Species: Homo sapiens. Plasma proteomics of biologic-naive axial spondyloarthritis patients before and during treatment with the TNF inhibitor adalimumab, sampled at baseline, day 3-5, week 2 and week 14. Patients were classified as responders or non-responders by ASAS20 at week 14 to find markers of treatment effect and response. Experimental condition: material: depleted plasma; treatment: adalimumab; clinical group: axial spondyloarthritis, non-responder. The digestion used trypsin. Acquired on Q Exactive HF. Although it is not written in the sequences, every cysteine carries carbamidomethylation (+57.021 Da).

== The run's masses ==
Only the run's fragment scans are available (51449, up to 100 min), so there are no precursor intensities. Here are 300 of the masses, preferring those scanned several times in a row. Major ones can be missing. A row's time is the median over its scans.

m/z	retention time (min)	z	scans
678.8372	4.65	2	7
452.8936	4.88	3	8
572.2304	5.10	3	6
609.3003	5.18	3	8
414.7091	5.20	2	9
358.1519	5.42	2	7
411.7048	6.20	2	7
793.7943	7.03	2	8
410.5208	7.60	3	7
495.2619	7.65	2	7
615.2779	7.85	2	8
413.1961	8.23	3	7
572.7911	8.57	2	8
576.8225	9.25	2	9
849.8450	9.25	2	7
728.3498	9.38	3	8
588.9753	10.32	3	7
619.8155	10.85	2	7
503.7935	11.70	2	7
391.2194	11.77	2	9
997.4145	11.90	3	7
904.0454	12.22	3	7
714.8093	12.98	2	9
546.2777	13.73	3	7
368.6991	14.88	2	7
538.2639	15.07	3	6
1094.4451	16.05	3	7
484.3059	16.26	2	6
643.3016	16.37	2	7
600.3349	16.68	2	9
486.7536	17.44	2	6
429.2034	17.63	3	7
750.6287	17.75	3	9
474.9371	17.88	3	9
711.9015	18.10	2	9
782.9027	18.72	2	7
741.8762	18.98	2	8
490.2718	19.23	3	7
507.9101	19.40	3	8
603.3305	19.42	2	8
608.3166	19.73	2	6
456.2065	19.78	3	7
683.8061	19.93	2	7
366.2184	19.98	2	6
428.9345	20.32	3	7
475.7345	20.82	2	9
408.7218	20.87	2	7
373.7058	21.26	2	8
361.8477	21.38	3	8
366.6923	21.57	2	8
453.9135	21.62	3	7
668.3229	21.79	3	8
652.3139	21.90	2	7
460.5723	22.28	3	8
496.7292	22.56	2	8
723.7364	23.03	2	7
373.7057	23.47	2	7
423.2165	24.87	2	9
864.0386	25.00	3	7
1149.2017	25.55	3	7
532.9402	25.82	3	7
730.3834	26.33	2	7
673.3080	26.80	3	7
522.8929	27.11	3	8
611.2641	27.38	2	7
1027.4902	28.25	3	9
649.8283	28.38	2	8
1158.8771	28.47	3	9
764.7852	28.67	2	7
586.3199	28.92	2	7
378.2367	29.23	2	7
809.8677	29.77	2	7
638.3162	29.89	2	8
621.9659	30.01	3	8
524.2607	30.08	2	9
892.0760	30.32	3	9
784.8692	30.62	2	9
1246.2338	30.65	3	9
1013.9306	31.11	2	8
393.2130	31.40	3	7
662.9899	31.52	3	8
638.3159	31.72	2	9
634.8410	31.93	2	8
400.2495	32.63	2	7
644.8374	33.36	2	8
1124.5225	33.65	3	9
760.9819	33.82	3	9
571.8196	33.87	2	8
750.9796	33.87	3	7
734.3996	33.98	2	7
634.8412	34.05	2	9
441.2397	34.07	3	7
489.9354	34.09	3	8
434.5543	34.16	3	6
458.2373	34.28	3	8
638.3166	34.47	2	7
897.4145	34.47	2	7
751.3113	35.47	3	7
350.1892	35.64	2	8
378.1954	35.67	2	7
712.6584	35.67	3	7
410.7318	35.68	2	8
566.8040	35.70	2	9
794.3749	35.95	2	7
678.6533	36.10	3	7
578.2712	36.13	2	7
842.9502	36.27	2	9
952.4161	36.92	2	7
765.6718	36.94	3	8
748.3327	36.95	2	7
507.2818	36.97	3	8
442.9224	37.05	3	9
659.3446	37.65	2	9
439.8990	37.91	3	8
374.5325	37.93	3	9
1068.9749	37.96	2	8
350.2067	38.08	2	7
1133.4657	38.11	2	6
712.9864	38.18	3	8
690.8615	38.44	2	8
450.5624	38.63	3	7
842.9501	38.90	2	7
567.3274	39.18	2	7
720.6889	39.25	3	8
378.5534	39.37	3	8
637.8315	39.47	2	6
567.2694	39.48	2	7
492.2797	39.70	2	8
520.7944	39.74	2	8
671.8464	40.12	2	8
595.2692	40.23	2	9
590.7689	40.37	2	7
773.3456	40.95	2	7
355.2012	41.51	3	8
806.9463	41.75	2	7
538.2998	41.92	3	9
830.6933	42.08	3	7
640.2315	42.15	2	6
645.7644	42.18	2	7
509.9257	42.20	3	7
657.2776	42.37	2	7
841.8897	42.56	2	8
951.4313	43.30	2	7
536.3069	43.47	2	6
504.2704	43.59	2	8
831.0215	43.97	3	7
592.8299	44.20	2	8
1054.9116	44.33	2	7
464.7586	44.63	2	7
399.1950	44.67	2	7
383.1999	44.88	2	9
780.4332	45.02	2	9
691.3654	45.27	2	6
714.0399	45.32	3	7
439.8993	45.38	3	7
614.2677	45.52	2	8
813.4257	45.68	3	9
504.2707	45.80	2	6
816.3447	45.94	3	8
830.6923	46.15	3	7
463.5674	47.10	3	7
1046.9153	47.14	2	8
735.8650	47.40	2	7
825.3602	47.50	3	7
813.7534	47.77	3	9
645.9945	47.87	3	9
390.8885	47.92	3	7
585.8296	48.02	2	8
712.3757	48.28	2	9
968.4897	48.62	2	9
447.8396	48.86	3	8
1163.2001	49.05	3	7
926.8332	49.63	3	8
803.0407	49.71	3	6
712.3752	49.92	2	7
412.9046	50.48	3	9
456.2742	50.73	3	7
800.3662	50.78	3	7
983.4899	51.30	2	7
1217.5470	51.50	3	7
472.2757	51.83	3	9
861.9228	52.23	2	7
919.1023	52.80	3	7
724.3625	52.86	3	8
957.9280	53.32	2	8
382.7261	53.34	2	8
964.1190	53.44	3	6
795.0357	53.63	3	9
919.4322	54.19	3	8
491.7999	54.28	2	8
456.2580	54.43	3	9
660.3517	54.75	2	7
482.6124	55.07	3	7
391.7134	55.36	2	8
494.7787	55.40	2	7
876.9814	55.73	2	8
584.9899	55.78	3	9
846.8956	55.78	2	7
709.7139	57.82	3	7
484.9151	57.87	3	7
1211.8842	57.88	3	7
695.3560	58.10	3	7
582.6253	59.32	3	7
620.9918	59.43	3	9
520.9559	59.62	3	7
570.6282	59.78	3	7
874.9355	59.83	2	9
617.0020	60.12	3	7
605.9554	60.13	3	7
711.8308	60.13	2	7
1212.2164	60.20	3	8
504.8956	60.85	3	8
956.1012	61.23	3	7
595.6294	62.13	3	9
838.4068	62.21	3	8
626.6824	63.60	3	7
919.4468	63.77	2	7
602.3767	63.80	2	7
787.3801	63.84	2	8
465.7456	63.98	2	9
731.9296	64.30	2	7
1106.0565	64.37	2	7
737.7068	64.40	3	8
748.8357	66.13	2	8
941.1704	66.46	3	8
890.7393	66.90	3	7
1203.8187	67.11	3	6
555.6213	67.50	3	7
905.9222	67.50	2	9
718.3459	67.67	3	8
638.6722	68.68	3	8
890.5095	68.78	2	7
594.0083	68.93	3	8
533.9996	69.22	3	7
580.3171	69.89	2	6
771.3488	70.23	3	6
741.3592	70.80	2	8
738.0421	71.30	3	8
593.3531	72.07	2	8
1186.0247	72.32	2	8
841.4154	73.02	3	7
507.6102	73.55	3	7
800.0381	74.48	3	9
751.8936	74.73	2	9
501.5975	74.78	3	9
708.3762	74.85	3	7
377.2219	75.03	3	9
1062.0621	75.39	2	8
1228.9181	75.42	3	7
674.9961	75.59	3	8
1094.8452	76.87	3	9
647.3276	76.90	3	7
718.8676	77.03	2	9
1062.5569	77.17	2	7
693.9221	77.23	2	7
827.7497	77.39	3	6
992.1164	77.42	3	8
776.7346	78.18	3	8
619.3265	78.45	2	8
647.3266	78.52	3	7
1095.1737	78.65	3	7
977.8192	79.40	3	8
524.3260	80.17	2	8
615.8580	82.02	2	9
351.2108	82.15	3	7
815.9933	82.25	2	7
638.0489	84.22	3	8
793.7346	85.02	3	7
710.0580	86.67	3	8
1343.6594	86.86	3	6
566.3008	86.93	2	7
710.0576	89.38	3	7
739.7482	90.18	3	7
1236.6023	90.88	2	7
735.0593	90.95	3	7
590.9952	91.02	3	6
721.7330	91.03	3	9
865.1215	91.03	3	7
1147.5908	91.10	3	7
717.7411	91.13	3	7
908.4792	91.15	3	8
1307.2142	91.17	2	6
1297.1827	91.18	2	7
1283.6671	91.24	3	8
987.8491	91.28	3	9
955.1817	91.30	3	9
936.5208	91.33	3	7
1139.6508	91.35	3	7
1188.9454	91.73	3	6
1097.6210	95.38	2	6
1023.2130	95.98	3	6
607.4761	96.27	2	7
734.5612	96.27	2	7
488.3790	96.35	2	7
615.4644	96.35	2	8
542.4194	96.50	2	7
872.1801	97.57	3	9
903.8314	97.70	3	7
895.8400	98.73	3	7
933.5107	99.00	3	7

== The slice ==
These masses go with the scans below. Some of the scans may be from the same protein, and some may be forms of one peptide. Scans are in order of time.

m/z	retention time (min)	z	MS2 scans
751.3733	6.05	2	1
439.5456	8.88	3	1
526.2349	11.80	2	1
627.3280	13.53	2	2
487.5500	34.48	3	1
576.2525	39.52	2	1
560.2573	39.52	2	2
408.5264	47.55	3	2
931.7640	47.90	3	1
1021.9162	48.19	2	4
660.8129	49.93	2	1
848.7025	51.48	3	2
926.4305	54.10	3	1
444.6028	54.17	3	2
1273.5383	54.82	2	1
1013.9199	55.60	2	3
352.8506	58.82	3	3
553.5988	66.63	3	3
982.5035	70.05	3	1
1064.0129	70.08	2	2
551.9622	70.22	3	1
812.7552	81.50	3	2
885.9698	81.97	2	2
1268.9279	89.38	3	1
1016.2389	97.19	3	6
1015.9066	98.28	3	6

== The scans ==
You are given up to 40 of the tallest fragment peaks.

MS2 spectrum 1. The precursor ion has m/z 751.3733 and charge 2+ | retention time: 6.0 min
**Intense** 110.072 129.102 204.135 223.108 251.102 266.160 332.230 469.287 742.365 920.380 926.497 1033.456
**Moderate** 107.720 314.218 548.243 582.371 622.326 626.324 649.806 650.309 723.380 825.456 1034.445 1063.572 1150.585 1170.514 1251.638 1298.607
Annotation: y2 at 204.135 | y3 at 332.230 | y4 at 469.287 | y5 at 582.371 | y7 at 825.456 | y8 at 926.497 | y9 at 1063.572 | y10 at 1150.585 | y11 at 1251.638 | y11^2 at 626.324 | b2 at 251.102 | b8 at 920.380 | b9 at 1033.456 | b10 at 1170.514 | b11 at 1298.607 | b11^2 at 649.806 | y1-H2O at 129.102 | y3-H2O at 314.218 | a2 at 223.108 | precursor-H2O^2 at 742.365 | internal HK at 266.160 | imm(H) at 110.072 | b11^2 isotope at 650.309
Match: SYTSHTNEIHKGK (prob. 99%)
From: Complement component C7 (C7, P10643)

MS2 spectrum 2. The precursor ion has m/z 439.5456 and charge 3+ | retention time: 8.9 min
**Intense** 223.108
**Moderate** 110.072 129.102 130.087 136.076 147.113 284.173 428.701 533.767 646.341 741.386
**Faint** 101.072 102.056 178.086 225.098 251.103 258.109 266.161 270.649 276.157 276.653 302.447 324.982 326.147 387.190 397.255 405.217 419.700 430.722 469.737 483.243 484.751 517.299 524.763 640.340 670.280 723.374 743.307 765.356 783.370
Relative to scan 1, this peptide measures about 185.12 Da lighter. The peaks in common include scan 1's b2. Moved by the same mass: scan 1's y3 to 147.113 (y1 here), y4 to 284.173 (y2 here), y5 to 397.255 (y3 here), y7 to 640.340 (y5 here), y8 to 741.386 (y6 here).
Annotation: y1 at 147.113 | y2 at 284.173 | y3 at 397.255 | y5 at 640.340 | y6 at 741.386 | y8^2 at 483.243 | y9^2 at 533.767 | b2 at 251.103 | y1-H2O at 129.102 | y1-NH3 at 130.087 | y2-H2O at 266.161 | y6-H2O at 723.374 | y7-H2O^2 at 430.722 | y9-H2O^2 at 524.763 | a2 at 223.108 | internal SH at 225.098 | internal TSH at 326.147 | imm(E) at 102.056 | imm(H) at 110.072 | imm(Y) at 136.076
Match: SYTSHTNEIHK (prob. 99%)
From: Complement component C7 (C7, P10643)

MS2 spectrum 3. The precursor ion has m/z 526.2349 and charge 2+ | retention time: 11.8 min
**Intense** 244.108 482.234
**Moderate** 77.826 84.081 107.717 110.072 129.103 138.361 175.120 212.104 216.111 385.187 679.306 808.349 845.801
Annotation: y1 at 175.120 | y5 at 679.306 | y6 at 808.349 | b2 at 244.108 | a2 at 216.111 | imm(K-NH3) at 84.081
Match: GWECTKDR (prob. 90%)
From: Autotaxin (ENPP2, Q13822)

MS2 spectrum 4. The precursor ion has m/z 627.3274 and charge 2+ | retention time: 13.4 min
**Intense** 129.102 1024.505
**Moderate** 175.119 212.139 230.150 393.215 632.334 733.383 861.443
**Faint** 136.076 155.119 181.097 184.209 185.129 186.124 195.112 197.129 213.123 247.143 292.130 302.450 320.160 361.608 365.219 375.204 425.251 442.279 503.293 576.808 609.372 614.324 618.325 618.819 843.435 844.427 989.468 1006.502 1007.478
Annotation: y1 at 175.119 | y4 at 503.293 | y5 at 632.334 | y6 at 733.383 | y7 at 861.443 | y8 at 1024.505 | y9^2 at 576.808 | b2 at 230.150 | b3 at 393.215 | y5-H2O at 614.324 | y7-H2O at 843.435 | y8-H2O at 1006.502 | y8-NH3 at 1007.478 | b2-H2O at 212.139 | b2-NH3 at 213.123 | b3-H2O at 375.204 | a3 at 365.219 | precursor-H2O^2 at 618.325 | precursor-NH3^2 at 618.819 | internal YQ at 292.130 | imm(Y) at 136.076
Match: TKYQTEQSLR (prob. 99%)
From: Keratin, type I cuticular Ha3-II (KRT33B, Q14525) (or a close relative), a common contaminant

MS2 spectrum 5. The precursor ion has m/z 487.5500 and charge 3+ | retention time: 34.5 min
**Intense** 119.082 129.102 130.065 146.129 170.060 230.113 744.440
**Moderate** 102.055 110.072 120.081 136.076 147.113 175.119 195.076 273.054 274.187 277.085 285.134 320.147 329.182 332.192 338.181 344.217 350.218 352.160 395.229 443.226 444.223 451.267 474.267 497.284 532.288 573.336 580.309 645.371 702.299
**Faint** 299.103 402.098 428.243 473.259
Annotation: y1 at 147.113 | b2 at 230.113 | b3 at 329.182 | b4 at 428.243 | y1-H2O at 129.102 | imm(E) at 102.055 | imm(Y) at 136.076
Match: TQVVDCGEYTCK isolated at M+1 (prob. 45%)
From: Titin (TTN, Q8WZ42), if the peptide is right

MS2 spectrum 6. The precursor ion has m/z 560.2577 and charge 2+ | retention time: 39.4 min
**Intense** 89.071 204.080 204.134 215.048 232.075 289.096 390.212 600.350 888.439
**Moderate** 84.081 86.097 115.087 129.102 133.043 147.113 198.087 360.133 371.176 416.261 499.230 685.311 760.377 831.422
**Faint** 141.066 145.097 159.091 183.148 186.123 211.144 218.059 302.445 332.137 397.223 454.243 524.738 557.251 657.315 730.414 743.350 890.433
Annotation: y1 at 147.113 | y2 at 204.134 | y3 at 390.212 | y5 at 600.350 | y6 at 760.377 | y7 at 831.422 | y8 at 888.439 | y9^2 at 524.738 | b2 at 232.075 | b3 at 289.096 | b4 at 360.133 | y1-H2O at 129.102 | y2-H2O at 186.123 | y6-NH3 at 743.350 | a2 at 204.080 | a4 at 332.137 | internal PL-CO at 183.148 | internal PL at 211.144 | internal CG at 218.059 | internal CPL at 371.176 | internal PLW at 397.223 | internal PLWG at 454.243 | internal CPLW at 557.251 | imm(K-NH3) at 84.081 | imm(L/I) at 86.097 | imm(C(cam)) at 133.043 | imm(W) at 159.091
Match: ACGACPLWGK (prob. 99%)
From: Complement component C7 (C7, P10643)

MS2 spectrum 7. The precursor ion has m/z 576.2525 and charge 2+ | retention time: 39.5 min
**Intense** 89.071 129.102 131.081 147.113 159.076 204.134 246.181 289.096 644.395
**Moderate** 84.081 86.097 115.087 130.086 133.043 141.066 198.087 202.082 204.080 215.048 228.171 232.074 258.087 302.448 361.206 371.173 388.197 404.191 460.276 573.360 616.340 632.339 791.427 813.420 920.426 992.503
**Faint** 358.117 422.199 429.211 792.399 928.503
Relative to scan 6, the neutral mass is about 31.99 Da heavier. Shared peaks include that scan's b2, b3, y1 and y2. Moved by the same mass: scan 6's y3 to 422.199, y5 to 632.339, y8 to 920.426.
Annotation: y1 at 147.113 | y2 at 204.134 | y3 at 422.199 | y5 at 632.339 | y8 at 920.426 | b2 at 232.074 | b3 at 289.096 | y1-H2O at 129.102 | y1-NH3 at 130.086 | y3-H2O at 404.191 | a2 at 204.080 | internal CPL at 371.173 | internal PLW[Dioxidation] at 429.211 | imm(K-NH3) at 84.081 | imm(L/I) at 86.097 | imm(C(cam)) at 133.043
Match: ACGACPLW[Dioxidation]GK (prob. 90%)
From: Complement component C7 (C7, P10643)

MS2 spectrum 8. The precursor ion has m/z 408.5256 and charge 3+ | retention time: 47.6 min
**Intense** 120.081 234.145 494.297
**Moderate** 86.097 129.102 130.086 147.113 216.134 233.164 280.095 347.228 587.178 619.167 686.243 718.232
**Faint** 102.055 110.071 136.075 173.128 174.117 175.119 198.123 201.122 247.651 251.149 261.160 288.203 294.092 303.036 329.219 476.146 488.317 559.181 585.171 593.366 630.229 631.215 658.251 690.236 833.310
Annotation: none made
Match: no peptide assigned

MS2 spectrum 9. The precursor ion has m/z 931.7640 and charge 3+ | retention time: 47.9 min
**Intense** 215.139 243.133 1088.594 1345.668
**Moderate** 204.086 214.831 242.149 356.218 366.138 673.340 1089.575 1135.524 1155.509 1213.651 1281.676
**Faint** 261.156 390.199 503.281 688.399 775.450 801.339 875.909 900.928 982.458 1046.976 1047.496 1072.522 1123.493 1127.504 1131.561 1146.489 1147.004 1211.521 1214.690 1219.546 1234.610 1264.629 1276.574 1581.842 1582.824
Annotation: y2 at 261.156 | y3 at 390.199 | y4 at 503.281 | y6 at 688.399 | y10 at 1135.524 | y12 at 1345.668 | y12^2 at 673.340 | y16^2 at 875.909 | y18^2 at 982.458 | y19^2 at 1046.976 | y21^2 at 1155.509 | y22^2 at 1219.546 | b2 at 243.133 | b3 at 356.218 | y12-CH4SO at 1281.676 | y21-H2O^2 at 1146.489 | y21-NH3^2 at 1147.004 | a2 at 215.139 | internal LQ at 242.149
Match: LELQGCEVNGCSTPLGM[Oxidation]ENGKIENK (prob. 99%)
From: Coagulation factor V (F5, P12259)

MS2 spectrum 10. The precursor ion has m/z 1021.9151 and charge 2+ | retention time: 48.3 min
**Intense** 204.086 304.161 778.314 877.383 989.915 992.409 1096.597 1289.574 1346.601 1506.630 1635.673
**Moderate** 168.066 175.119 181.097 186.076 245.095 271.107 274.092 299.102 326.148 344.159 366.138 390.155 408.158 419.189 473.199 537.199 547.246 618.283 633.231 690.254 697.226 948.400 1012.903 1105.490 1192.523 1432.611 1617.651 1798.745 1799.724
Annotation: y1 at 175.119 | y2 at 304.161 | y3 at 419.189 | y4 at 547.246 | y5 at 618.283 | y6 at 778.314 | y7 at 877.383 | y8 at 992.409 | y9 at 1105.490 | y10 at 1192.523 | y11 at 1289.574 | y12 at 1346.601 | y13 at 1506.630 | y14 at 1635.673 | y15 at 1798.745 | y16^2 at 948.400 | b2 at 245.095 | b3 at 408.158 | b4 at 537.199 | b5 at 697.226 | y14-H2O at 1617.651 | b2-CH4SO at 181.097 | b3-CH4SO at 344.159 | b4-CH4SO at 473.199 | b5-CH4SO at 633.231 | b6-CH4SO at 690.254 | precursor-CH4SO^2 at 989.915 | precursor-H2O^2 at 1012.903
Match: M[Oxidation]PYECGPSLDVCAQDER (prob. 99%)
From: Complement component C7 (C7, P10643)

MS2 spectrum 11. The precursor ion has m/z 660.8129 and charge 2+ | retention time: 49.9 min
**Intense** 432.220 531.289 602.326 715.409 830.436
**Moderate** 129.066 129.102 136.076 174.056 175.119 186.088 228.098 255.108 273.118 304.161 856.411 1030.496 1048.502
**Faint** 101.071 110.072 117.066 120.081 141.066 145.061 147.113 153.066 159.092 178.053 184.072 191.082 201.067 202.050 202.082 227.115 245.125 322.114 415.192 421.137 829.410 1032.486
Annotation: y1 at 175.119 | y2 at 304.161 | y3 at 432.220 | y4 at 531.289 | y5 at 602.326 | y6 at 715.409 | y7 at 830.436 | y8 at 1048.502 | b2 at 129.066 | b3 at 186.088 | b4 at 273.118 | y3-NH3 at 415.192 | y8-H2O at 1030.496 | b4-H2O at 255.108 | a2 at 101.071 | a4 at 245.125 | internal GS-CO at 117.066 | internal GS at 145.061 | internal GGS-H2O at 184.072 | internal GGS at 202.082 | internal SW[Dioxidation]D at 421.137 | imm(W) at 159.092
Match: AGGSW[Dioxidation]DLAVQER (prob. 90%)
From: Carboxypeptidase N subunit 2 (CPN2, P22792)

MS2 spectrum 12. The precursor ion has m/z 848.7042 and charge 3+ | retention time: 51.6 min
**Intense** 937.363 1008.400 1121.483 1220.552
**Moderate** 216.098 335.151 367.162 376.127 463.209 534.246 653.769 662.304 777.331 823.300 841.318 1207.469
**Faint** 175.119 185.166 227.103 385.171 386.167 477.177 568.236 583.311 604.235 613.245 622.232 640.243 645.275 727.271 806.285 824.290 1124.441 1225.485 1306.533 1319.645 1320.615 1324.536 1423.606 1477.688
Annotation: y1 at 175.119 | y2 at 335.151 | y3 at 463.209 | y4 at 534.246 | y5 at 662.304 | y6 at 777.331 | y7 at 937.363 | y8 at 1008.400 | y9 at 1121.483 | y10 at 1220.552 | y13 at 1477.688 | b2 at 216.098 | b3 at 376.127 | b4 at 477.177 | b5 at 640.243 | b6 at 727.271 | b7 at 841.318 | b10 at 1124.441 | b11 at 1225.485 | b12 at 1324.536 | b13 at 1423.606 | y5-NH3 at 645.275 | b5-H2O at 622.232 | b7-H2O at 823.300 | b7-NH3 at 824.290 | b11-H2O at 1207.469 | b12-H2O at 1306.533 | internal PE at 227.103 | internal PEGT at 385.171 | internal PEGTVV at 583.311
Match: SQCTYSNPEGTVVLACDQAQCR (prob. 99%)
From: Carboxypeptidase N subunit 2 (CPN2, P22792)

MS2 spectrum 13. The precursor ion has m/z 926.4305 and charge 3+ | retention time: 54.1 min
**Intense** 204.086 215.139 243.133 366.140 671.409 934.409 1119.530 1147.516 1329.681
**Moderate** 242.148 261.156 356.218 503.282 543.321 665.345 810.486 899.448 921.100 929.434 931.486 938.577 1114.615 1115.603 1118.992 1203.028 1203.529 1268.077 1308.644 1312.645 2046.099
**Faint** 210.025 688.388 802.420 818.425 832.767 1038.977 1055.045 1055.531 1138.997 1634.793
Against scan 9, this peptide measures about 16.00 Da lighter. Shared peaks include scan 9's b2, b3, y2, y4 and y6. Moved by the same mass, divided by the ion's charge: that scan's y10 to 1119.530, y12 to 1329.681, y12^2 to 665.345, y19^2 to 1038.977, y21^2 to 1147.516.
Annotation: y2 at 261.156 | y4 at 503.282 | y6 at 688.388 | y8 at 931.486 | y10 at 1119.530 | y12 at 1329.681 | y12^2 at 665.345 | y19^2 at 1038.977 | y20^2 at 1118.992 | y21^2 at 1147.516 | y23^2 at 1268.077 | b2 at 243.133 | b3 at 356.218 | b8 at 929.434 | y12-NH3 at 1312.645 | y21-NH3^2 at 1138.997 | y22-NH3^2 at 1203.028 | a2 at 215.139 | internal LQ at 242.148 | y22-NH3^2 isotope at 1203.529
Match: LELQGCEVNGCSTPLGMENGKIENK (prob. 90%)
From: Coagulation factor V (F5, P12259)

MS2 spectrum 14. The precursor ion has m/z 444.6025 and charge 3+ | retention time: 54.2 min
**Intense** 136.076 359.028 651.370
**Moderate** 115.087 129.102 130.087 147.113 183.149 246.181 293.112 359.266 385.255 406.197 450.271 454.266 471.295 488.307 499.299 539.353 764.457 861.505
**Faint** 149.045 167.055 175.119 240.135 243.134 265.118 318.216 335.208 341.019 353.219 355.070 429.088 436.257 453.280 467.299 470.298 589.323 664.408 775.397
Annotation: y1 at 147.113 | y2 at 246.181 | y3 at 359.266 | y4 at 488.307 | y5 at 651.370 | y6 at 764.457 | y7 at 861.505 | b4 at 471.295 | y1-H2O at 129.102 | y1-NH3 at 130.087 | y4-H2O at 470.298 | b2-NH3 at 240.135 | b3-NH3 at 353.219 | b4-H2O at 453.280 | b4-NH3 at 454.266 | b6-NH3 at 664.408 | internal EL at 243.134 | internal YE-CO at 265.118 | internal YE at 293.112 | internal LYE at 406.197 | imm(Y) at 136.076
Match: QKLTPLYELVK (prob. 99%)
From: Complement component C7 (C7, P10643)

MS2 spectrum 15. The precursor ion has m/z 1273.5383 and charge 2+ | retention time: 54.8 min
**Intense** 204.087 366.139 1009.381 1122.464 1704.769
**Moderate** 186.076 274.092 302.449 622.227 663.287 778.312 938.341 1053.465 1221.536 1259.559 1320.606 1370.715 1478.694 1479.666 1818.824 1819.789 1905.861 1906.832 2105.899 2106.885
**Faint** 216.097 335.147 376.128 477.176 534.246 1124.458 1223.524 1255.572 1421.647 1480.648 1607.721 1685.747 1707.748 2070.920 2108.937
Relative to scan 12, this peptide measures about 1.97 Da heavier. Shared peaks include that scan's b2, b3, b4, y2 and y4.
Annotation: y2 at 335.147 | y4 at 534.246 | y5 at 663.287 | y6 at 778.312 | y7 at 938.341 | y8 at 1009.381 | y9 at 1122.464 | y10 at 1221.536 | y11 at 1320.606 | y12 at 1421.647 | y14 at 1607.721 | y15 at 1704.769 | y16 at 1819.789 | y17 at 1906.832 | b2 at 216.097 | b3 at 376.128 | b4 at 477.176 | b5-H2O at 622.227
Match: SQCTYSN[Deamidated]PEGTVVLACDQ[Deamidated]AQCR (prob. 65%) / SQCTYSNPEGTVVLACDQ[Deamidated]AQCR isolated at M+1 (prob. 30%)
The 1 Da shift has two readings: isotope or deamidation.
From: Carboxypeptidase N subunit 2 (CPN2, P22792)

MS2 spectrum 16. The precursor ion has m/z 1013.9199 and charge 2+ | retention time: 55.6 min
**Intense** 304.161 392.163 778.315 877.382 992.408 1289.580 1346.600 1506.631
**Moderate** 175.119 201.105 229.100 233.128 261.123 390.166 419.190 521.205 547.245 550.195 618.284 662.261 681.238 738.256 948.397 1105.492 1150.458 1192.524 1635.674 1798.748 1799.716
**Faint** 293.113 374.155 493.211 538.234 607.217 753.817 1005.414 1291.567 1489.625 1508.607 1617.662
Compared with scan 10, this peptide measures about 15.99 Da lighter. The peaks in common include that scan's y9, y10, y11, y12, y13, y14, y15 and y16^2. Moved by the same mass: scan 10's b2 to 229.100, b3 to 392.163, b4 to 521.205, b5 to 681.238.
Annotation: y1 at 175.119 | y2 at 304.161 | y3 at 419.190 | y4 at 547.245 | y5 at 618.284 | y6 at 778.315 | y7 at 877.382 | y8 at 992.408 | y9 at 1105.492 | y10 at 1192.524 | y11 at 1289.580 | y12 at 1346.600 | y13 at 1506.631 | y13^2 at 753.817 | y14 at 1635.674 | y15 at 1798.748 | y16^2 at 948.397 | b2 at 229.100 | b3 at 392.163 | b4 at 521.205 | b5 at 681.238 | b6 at 738.256 | b10 at 1150.458 | y14-H2O at 1617.662 | b3-H2O at 374.155 | a2 at 201.105 | a4 at 493.211 | internal PY-CO at 233.128 | internal PY at 261.123 | internal YE at 293.113 | internal PYE at 390.166 | internal PYEC at 550.195 | internal PYECG at 607.217
Match: MPYECGPSLDVCAQDER (prob. 99%)
From: Complement component C7 (C7, P10643)

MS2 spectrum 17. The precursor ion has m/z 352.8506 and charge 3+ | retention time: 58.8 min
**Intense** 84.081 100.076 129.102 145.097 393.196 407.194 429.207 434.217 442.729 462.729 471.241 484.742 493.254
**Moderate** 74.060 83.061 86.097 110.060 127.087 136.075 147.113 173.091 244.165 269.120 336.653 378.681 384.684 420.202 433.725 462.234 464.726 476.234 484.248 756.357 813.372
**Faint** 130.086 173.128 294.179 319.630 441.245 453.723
Annotation: none made
Match: unknown

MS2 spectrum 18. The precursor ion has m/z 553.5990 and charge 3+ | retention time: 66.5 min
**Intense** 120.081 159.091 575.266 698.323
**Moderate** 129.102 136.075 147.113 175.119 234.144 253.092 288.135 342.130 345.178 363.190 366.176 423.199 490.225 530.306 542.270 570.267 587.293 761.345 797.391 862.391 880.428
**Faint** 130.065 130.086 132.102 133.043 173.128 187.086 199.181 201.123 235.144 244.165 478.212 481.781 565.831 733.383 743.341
Annotation: y1 at 147.113 | y2 at 234.144 | y3 at 363.190 | y4 at 478.212 | y5 at 575.266 | y5^2 at 288.135 | y6 at 761.345 | y7 at 862.391 | b2 at 253.092 | b3 at 366.176 | b4 at 423.199 | b5 at 570.267 | b6 at 698.323 | b7 at 797.391 | y1-H2O at 129.102 | y1-NH3 at 130.086 | y3-H2O at 345.178 | y6-H2O at 743.341 | b8-H2O at 880.428 | a5 at 542.270 | internal VT-CO at 173.128 | internal VT at 201.123 | internal PDE at 342.130 | imm(F) at 120.081 | imm(W) at 159.091
Match: DHLGFQVTWPDESK (prob. 99%)
From: Carboxypeptidase N subunit 2 (CPN2, P22792)

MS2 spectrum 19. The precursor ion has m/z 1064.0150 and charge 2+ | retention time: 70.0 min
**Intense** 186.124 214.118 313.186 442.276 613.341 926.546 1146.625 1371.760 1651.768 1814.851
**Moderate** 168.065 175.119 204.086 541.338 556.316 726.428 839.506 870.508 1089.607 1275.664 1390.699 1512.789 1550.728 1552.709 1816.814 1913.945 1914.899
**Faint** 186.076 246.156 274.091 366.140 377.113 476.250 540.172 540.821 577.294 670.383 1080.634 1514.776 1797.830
Annotation: y1 at 175.119 | y2 at 246.156 | y4 at 442.276 | y5 at 556.316 | y6 at 613.341 | y7 at 726.428 | y8 at 839.506 | y9 at 926.546 | y10 at 1089.607 | y11 at 1146.625 | y12 at 1275.664 | y13 at 1390.699 | y14 at 1550.728 | y15 at 1651.768 | y16 at 1814.851 | b2 at 214.118 | b3 at 313.186 | b4 at 476.250 | b5 at 577.294 | y16-NH3 at 1797.830 | a2 at 186.124 | internal TCN[Deamidated] at 377.113 | internal YTCN[Deamidated] at 540.172
Match: NVVYTCN[Deamidated]EGYSLIGNPVAR (prob. 99%)
From: Complement component C7 (C7, P10643)

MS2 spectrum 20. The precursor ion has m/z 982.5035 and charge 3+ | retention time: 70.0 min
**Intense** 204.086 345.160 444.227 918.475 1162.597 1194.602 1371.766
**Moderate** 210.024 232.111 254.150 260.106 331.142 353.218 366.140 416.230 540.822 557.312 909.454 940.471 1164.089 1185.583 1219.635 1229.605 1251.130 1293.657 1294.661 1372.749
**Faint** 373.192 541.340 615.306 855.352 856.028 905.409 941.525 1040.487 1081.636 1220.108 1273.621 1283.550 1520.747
Annotation: y8 at 940.471 | y11 at 1294.661 | y21^2 at 1194.602 | y22^2 at 1251.130 | b3 at 345.160 | b4 at 444.227 | b5 at 557.312 | b11 at 1185.583 | y21-CH4SO^2 at 1162.597 | a4 at 416.230 | internal ACV at 331.142 | internal CVL at 373.192
Match: IACVLPVLM[Oxidation]DGIQSHPQ[Deamidated]KPFYTVGEK isolated at M+1 (prob. 60%)
From: Complement component C7 (C7, P10643), if the peptide is right

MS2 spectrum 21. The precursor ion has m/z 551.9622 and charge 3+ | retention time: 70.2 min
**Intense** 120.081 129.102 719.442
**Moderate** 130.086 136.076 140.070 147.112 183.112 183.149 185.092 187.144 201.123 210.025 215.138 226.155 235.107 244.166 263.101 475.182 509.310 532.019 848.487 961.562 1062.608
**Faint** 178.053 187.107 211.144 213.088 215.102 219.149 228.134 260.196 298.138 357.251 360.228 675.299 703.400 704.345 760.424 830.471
Annotation: y1 at 147.112 | y4 at 509.310 | y6 at 719.442 | y6^2 at 360.228 | y7 at 848.487 | y8 at 961.562 | y9 at 1062.608 | y1-H2O at 129.102 | y1-NH3 at 130.086 | y7-H2O at 830.471 | y12-H2O^2 at 703.400 | b2-H2O at 213.088 | b4-H2O at 475.182 | b6-H2O at 675.299 | internal VT-H2O at 183.112 | internal PL-CO at 183.149 | internal DV-CO at 187.107 | internal TL-CO at 187.144 | internal VT at 201.123 | internal PL at 211.144 | internal DV at 215.102 | internal TL at 215.138 | internal SF at 235.107 | internal FD at 263.101 | imm(F) at 120.081
Match: ETFDVTLEPLSFKK (prob. 90%)
From: Coagulation factor XIII A chain (F13A1, P00488)

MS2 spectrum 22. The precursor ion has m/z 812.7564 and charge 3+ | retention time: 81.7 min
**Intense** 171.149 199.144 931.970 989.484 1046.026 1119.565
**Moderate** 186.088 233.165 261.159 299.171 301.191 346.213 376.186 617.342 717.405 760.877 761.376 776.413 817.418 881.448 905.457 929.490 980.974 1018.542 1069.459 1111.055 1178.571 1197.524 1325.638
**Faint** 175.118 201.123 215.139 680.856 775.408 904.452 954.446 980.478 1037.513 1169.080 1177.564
Annotation: y1 at 175.118 | y7 at 717.405 | y9 at 929.490 | y12^2 at 680.856 | y13^2 at 760.877 | y14^2 at 817.418 | y15^2 at 881.448 | y16^2 at 931.970 | y17^2 at 989.484 | y18^2 at 1046.026 | y19^2 at 1119.565 | b2 at 199.144 | b3 at 346.213 | y17-H2O^2 at 980.478 | y17-NH3^2 at 980.974 | y18-NH3^2 at 1037.513 | y19-NH3^2 at 1111.055 | a2 at 171.149 | internal FL-CO at 233.165 | internal FL at 261.159 | internal FLN[Deamidated] at 376.186 | y13^2 isotope at 761.376
Match: VVFLN[Deamidated]TQLCQFRPDAFGGLPR (prob. 99%)
From: Carboxypeptidase N subunit 2 (CPN2, P22792)

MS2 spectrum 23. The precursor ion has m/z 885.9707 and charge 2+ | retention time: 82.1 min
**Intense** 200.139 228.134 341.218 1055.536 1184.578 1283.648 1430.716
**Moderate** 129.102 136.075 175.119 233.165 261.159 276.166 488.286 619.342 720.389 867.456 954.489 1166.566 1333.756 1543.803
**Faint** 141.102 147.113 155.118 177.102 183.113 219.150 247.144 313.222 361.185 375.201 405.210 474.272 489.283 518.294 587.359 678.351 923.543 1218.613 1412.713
Annotation: y1 at 175.119 | y2 at 276.166 | y3 at 405.210 | y4 at 518.294 | y5 at 619.342 | y6 at 720.389 | y7 at 867.456 | y8 at 954.489 | y9 at 1055.536 | y10 at 1184.578 | y11 at 1283.648 | y12 at 1430.716 | y13 at 1543.803 | b2 at 228.134 | b3 at 341.218 | b4 at 488.286 | b5 at 587.359 | y10-H2O at 1166.566 | y12-H2O at 1412.713 | a2 at 200.139 | a3 at 313.222 | internal FV-CO at 219.150 | internal IF-CO at 233.165 | internal FV at 247.144 | internal IF at 261.159
Match: NIIFVETSFTTLETR (prob. 99%)
From: Carboxypeptidase N subunit 2 (CPN2, P22792)

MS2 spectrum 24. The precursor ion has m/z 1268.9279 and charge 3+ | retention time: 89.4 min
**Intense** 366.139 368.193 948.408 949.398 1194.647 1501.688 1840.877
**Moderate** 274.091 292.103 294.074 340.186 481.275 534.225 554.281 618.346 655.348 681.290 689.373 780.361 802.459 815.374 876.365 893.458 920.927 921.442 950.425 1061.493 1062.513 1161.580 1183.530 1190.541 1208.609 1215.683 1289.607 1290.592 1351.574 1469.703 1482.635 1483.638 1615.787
Annotation: none made
Match: unidentified

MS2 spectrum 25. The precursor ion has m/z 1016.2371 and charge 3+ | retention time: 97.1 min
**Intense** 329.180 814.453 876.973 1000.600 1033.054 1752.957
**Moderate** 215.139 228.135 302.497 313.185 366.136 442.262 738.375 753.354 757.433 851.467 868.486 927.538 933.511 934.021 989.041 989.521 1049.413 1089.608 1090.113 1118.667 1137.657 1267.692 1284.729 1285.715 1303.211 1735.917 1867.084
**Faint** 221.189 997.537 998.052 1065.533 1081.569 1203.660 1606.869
Annotation: y9 at 1000.600 | y10 at 1137.657 | y11 at 1284.729 | y15 at 1752.957 | y15^2 at 876.973 | y16^2 at 933.511 | y17^2 at 997.537 | y18^2 at 1033.054 | y19^2 at 1089.608 | y21^2 at 1203.660 | y22^2 at 1267.692 | y23^2 at 1303.211 | b2 at 215.139 | b3 at 329.180 | b4 at 442.262 | y15-NH3 at 1735.917 | y17-NH3^2 at 989.041 | b7-H2O at 738.375 | b8-H2O at 851.467 | internal LN at 228.135 | internal LAQ at 313.185 | internal PEELFH at 753.354 | y16^2 isotope at 934.021 | y19^2 isotope at 1090.113
Match: TLNLAQN[Deamidated]LLAQLPEELFHPLTSLQTLK (prob. 35%) / TLNLAQNLLAQ[Deamidated]LPEELFHPLTSLQTLK (prob. 35%) / TLNLAQNLLAQLPEELFHPLTSLQTLK isolated at M+1 (prob. 20%)
From: Carboxypeptidase N subunit 2 (CPN2, P22792)

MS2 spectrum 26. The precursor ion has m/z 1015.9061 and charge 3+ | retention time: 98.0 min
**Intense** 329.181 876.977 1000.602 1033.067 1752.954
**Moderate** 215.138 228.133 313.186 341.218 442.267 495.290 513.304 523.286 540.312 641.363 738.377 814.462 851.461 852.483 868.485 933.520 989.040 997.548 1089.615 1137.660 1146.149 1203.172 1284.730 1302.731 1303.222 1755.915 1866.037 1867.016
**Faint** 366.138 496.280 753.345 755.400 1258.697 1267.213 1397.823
Annotation: y9 at 1000.602 | y10 at 1137.660 | y11 at 1284.730 | y12 at 1397.823 | y15 at 1752.954 | y15^2 at 876.977 | y16 at 1866.037 | y16^2 at 933.520 | y17^2 at 997.548 | y18^2 at 1033.067 | y19^2 at 1089.615 | y20^2 at 1146.149 | y21^2 at 1203.172 | y22^2 at 1267.213 | y23^2 at 1302.731 | b2 at 215.138 | b3 at 329.181 | b4 at 442.267 | b5 at 513.304 | b6 at 641.363 | b7 at 755.400 | b8 at 868.485 | y17-NH3^2 at 989.040 | y22-NH3^2 at 1258.697 | b5-H2O at 495.290 | b5-NH3 at 496.280 | b7-NH3 at 738.377 | b8-NH3 at 851.461 | internal LN at 228.133 | internal LAQ at 313.186 | internal LNL at 341.218 | y23^2 isotope at 1303.222
Match: TLNLAQNLLAQLPEELFHPLTSLQTLK (prob. 99%)
From: Carboxypeptidase N subunit 2 (CPN2, P22792)

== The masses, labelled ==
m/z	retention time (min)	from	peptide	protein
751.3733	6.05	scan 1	SYTSHTNEIHKGK	C7
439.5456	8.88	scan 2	SYTSHTNEIHK	C7
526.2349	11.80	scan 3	GWECTKDR	ENPP2
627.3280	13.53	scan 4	TKYQTEQSLR	KRT33B (or a close relative), a contaminant
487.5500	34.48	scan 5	TQVVDCGEYTCK isolated at M+1 (only a guess)	TTN, if the peptide is right
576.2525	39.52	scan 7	ACGACPLW[Dioxidation]GK	C7
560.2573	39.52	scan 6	ACGACPLWGK	C7
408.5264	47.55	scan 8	unknown	-
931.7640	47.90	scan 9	LELQGCEVNGCSTPLGM[Oxidation]ENGKIENK	F5
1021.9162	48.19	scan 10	M[Oxidation]PYECGPSLDVCAQDER	C7
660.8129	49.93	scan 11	AGGSW[Dioxidation]DLAVQER	CPN2
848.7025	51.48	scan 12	SQCTYSNPEGTVVLACDQAQCR	CPN2
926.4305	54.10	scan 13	LELQGCEVNGCSTPLGMENGKIENK	F5
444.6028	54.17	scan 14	QKLTPLYELVK	C7
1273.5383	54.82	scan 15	SQCTYSN[Deamidated]PEGTVVLACDQ[Deamidated]AQCR (uncertain)	CPN2
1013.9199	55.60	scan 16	MPYECGPSLDVCAQDER	C7
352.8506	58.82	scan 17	unknown	-
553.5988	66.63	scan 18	DHLGFQVTWPDESK	CPN2
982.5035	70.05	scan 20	IACVLPVLM[Oxidation]DGIQSHPQ[Deamidated]KPFYTVGEK isolated at M+1 (uncertain)	C7, if the peptide is right
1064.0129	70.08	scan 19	NVVYTCN[Deamidated]EGYSLIGNPVAR	C7
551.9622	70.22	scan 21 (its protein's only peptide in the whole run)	ETFDVTLEPLSFKK	F13A1 (rests on one peptide)
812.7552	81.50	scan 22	VVFLN[Deamidated]TQLCQFRPDAFGGLPR	CPN2
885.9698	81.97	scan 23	NIIFVETSFTTLETR	CPN2
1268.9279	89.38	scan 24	unknown	-
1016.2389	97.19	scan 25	TLNLAQN[Deamidated]LLAQLPEELFHPLTSLQTLK (modification uncertain)	CPN2
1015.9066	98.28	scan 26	TLNLAQNLLAQLPEELFHPLTSLQTLK	CPN2

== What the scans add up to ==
- Scans 1, 2, 6, 7, 10, 14, 16 and 19: 6 peptides of Complement component C7 (C7, P10643). These scans cover residues 234-246, 419-429, 594-612, 717-733 and 772-781 of its 843 residues. Scan 20 may belong here too.
- Scans 11, 12, 15, 18, 22, 23, 25 and 26: 6 peptides of Carboxypeptidase N subunit 2 (CPN2, P22792). These scans cover residues 53-67, 78-98, 173-199, 450-475 and 479-500 of its 545 residues.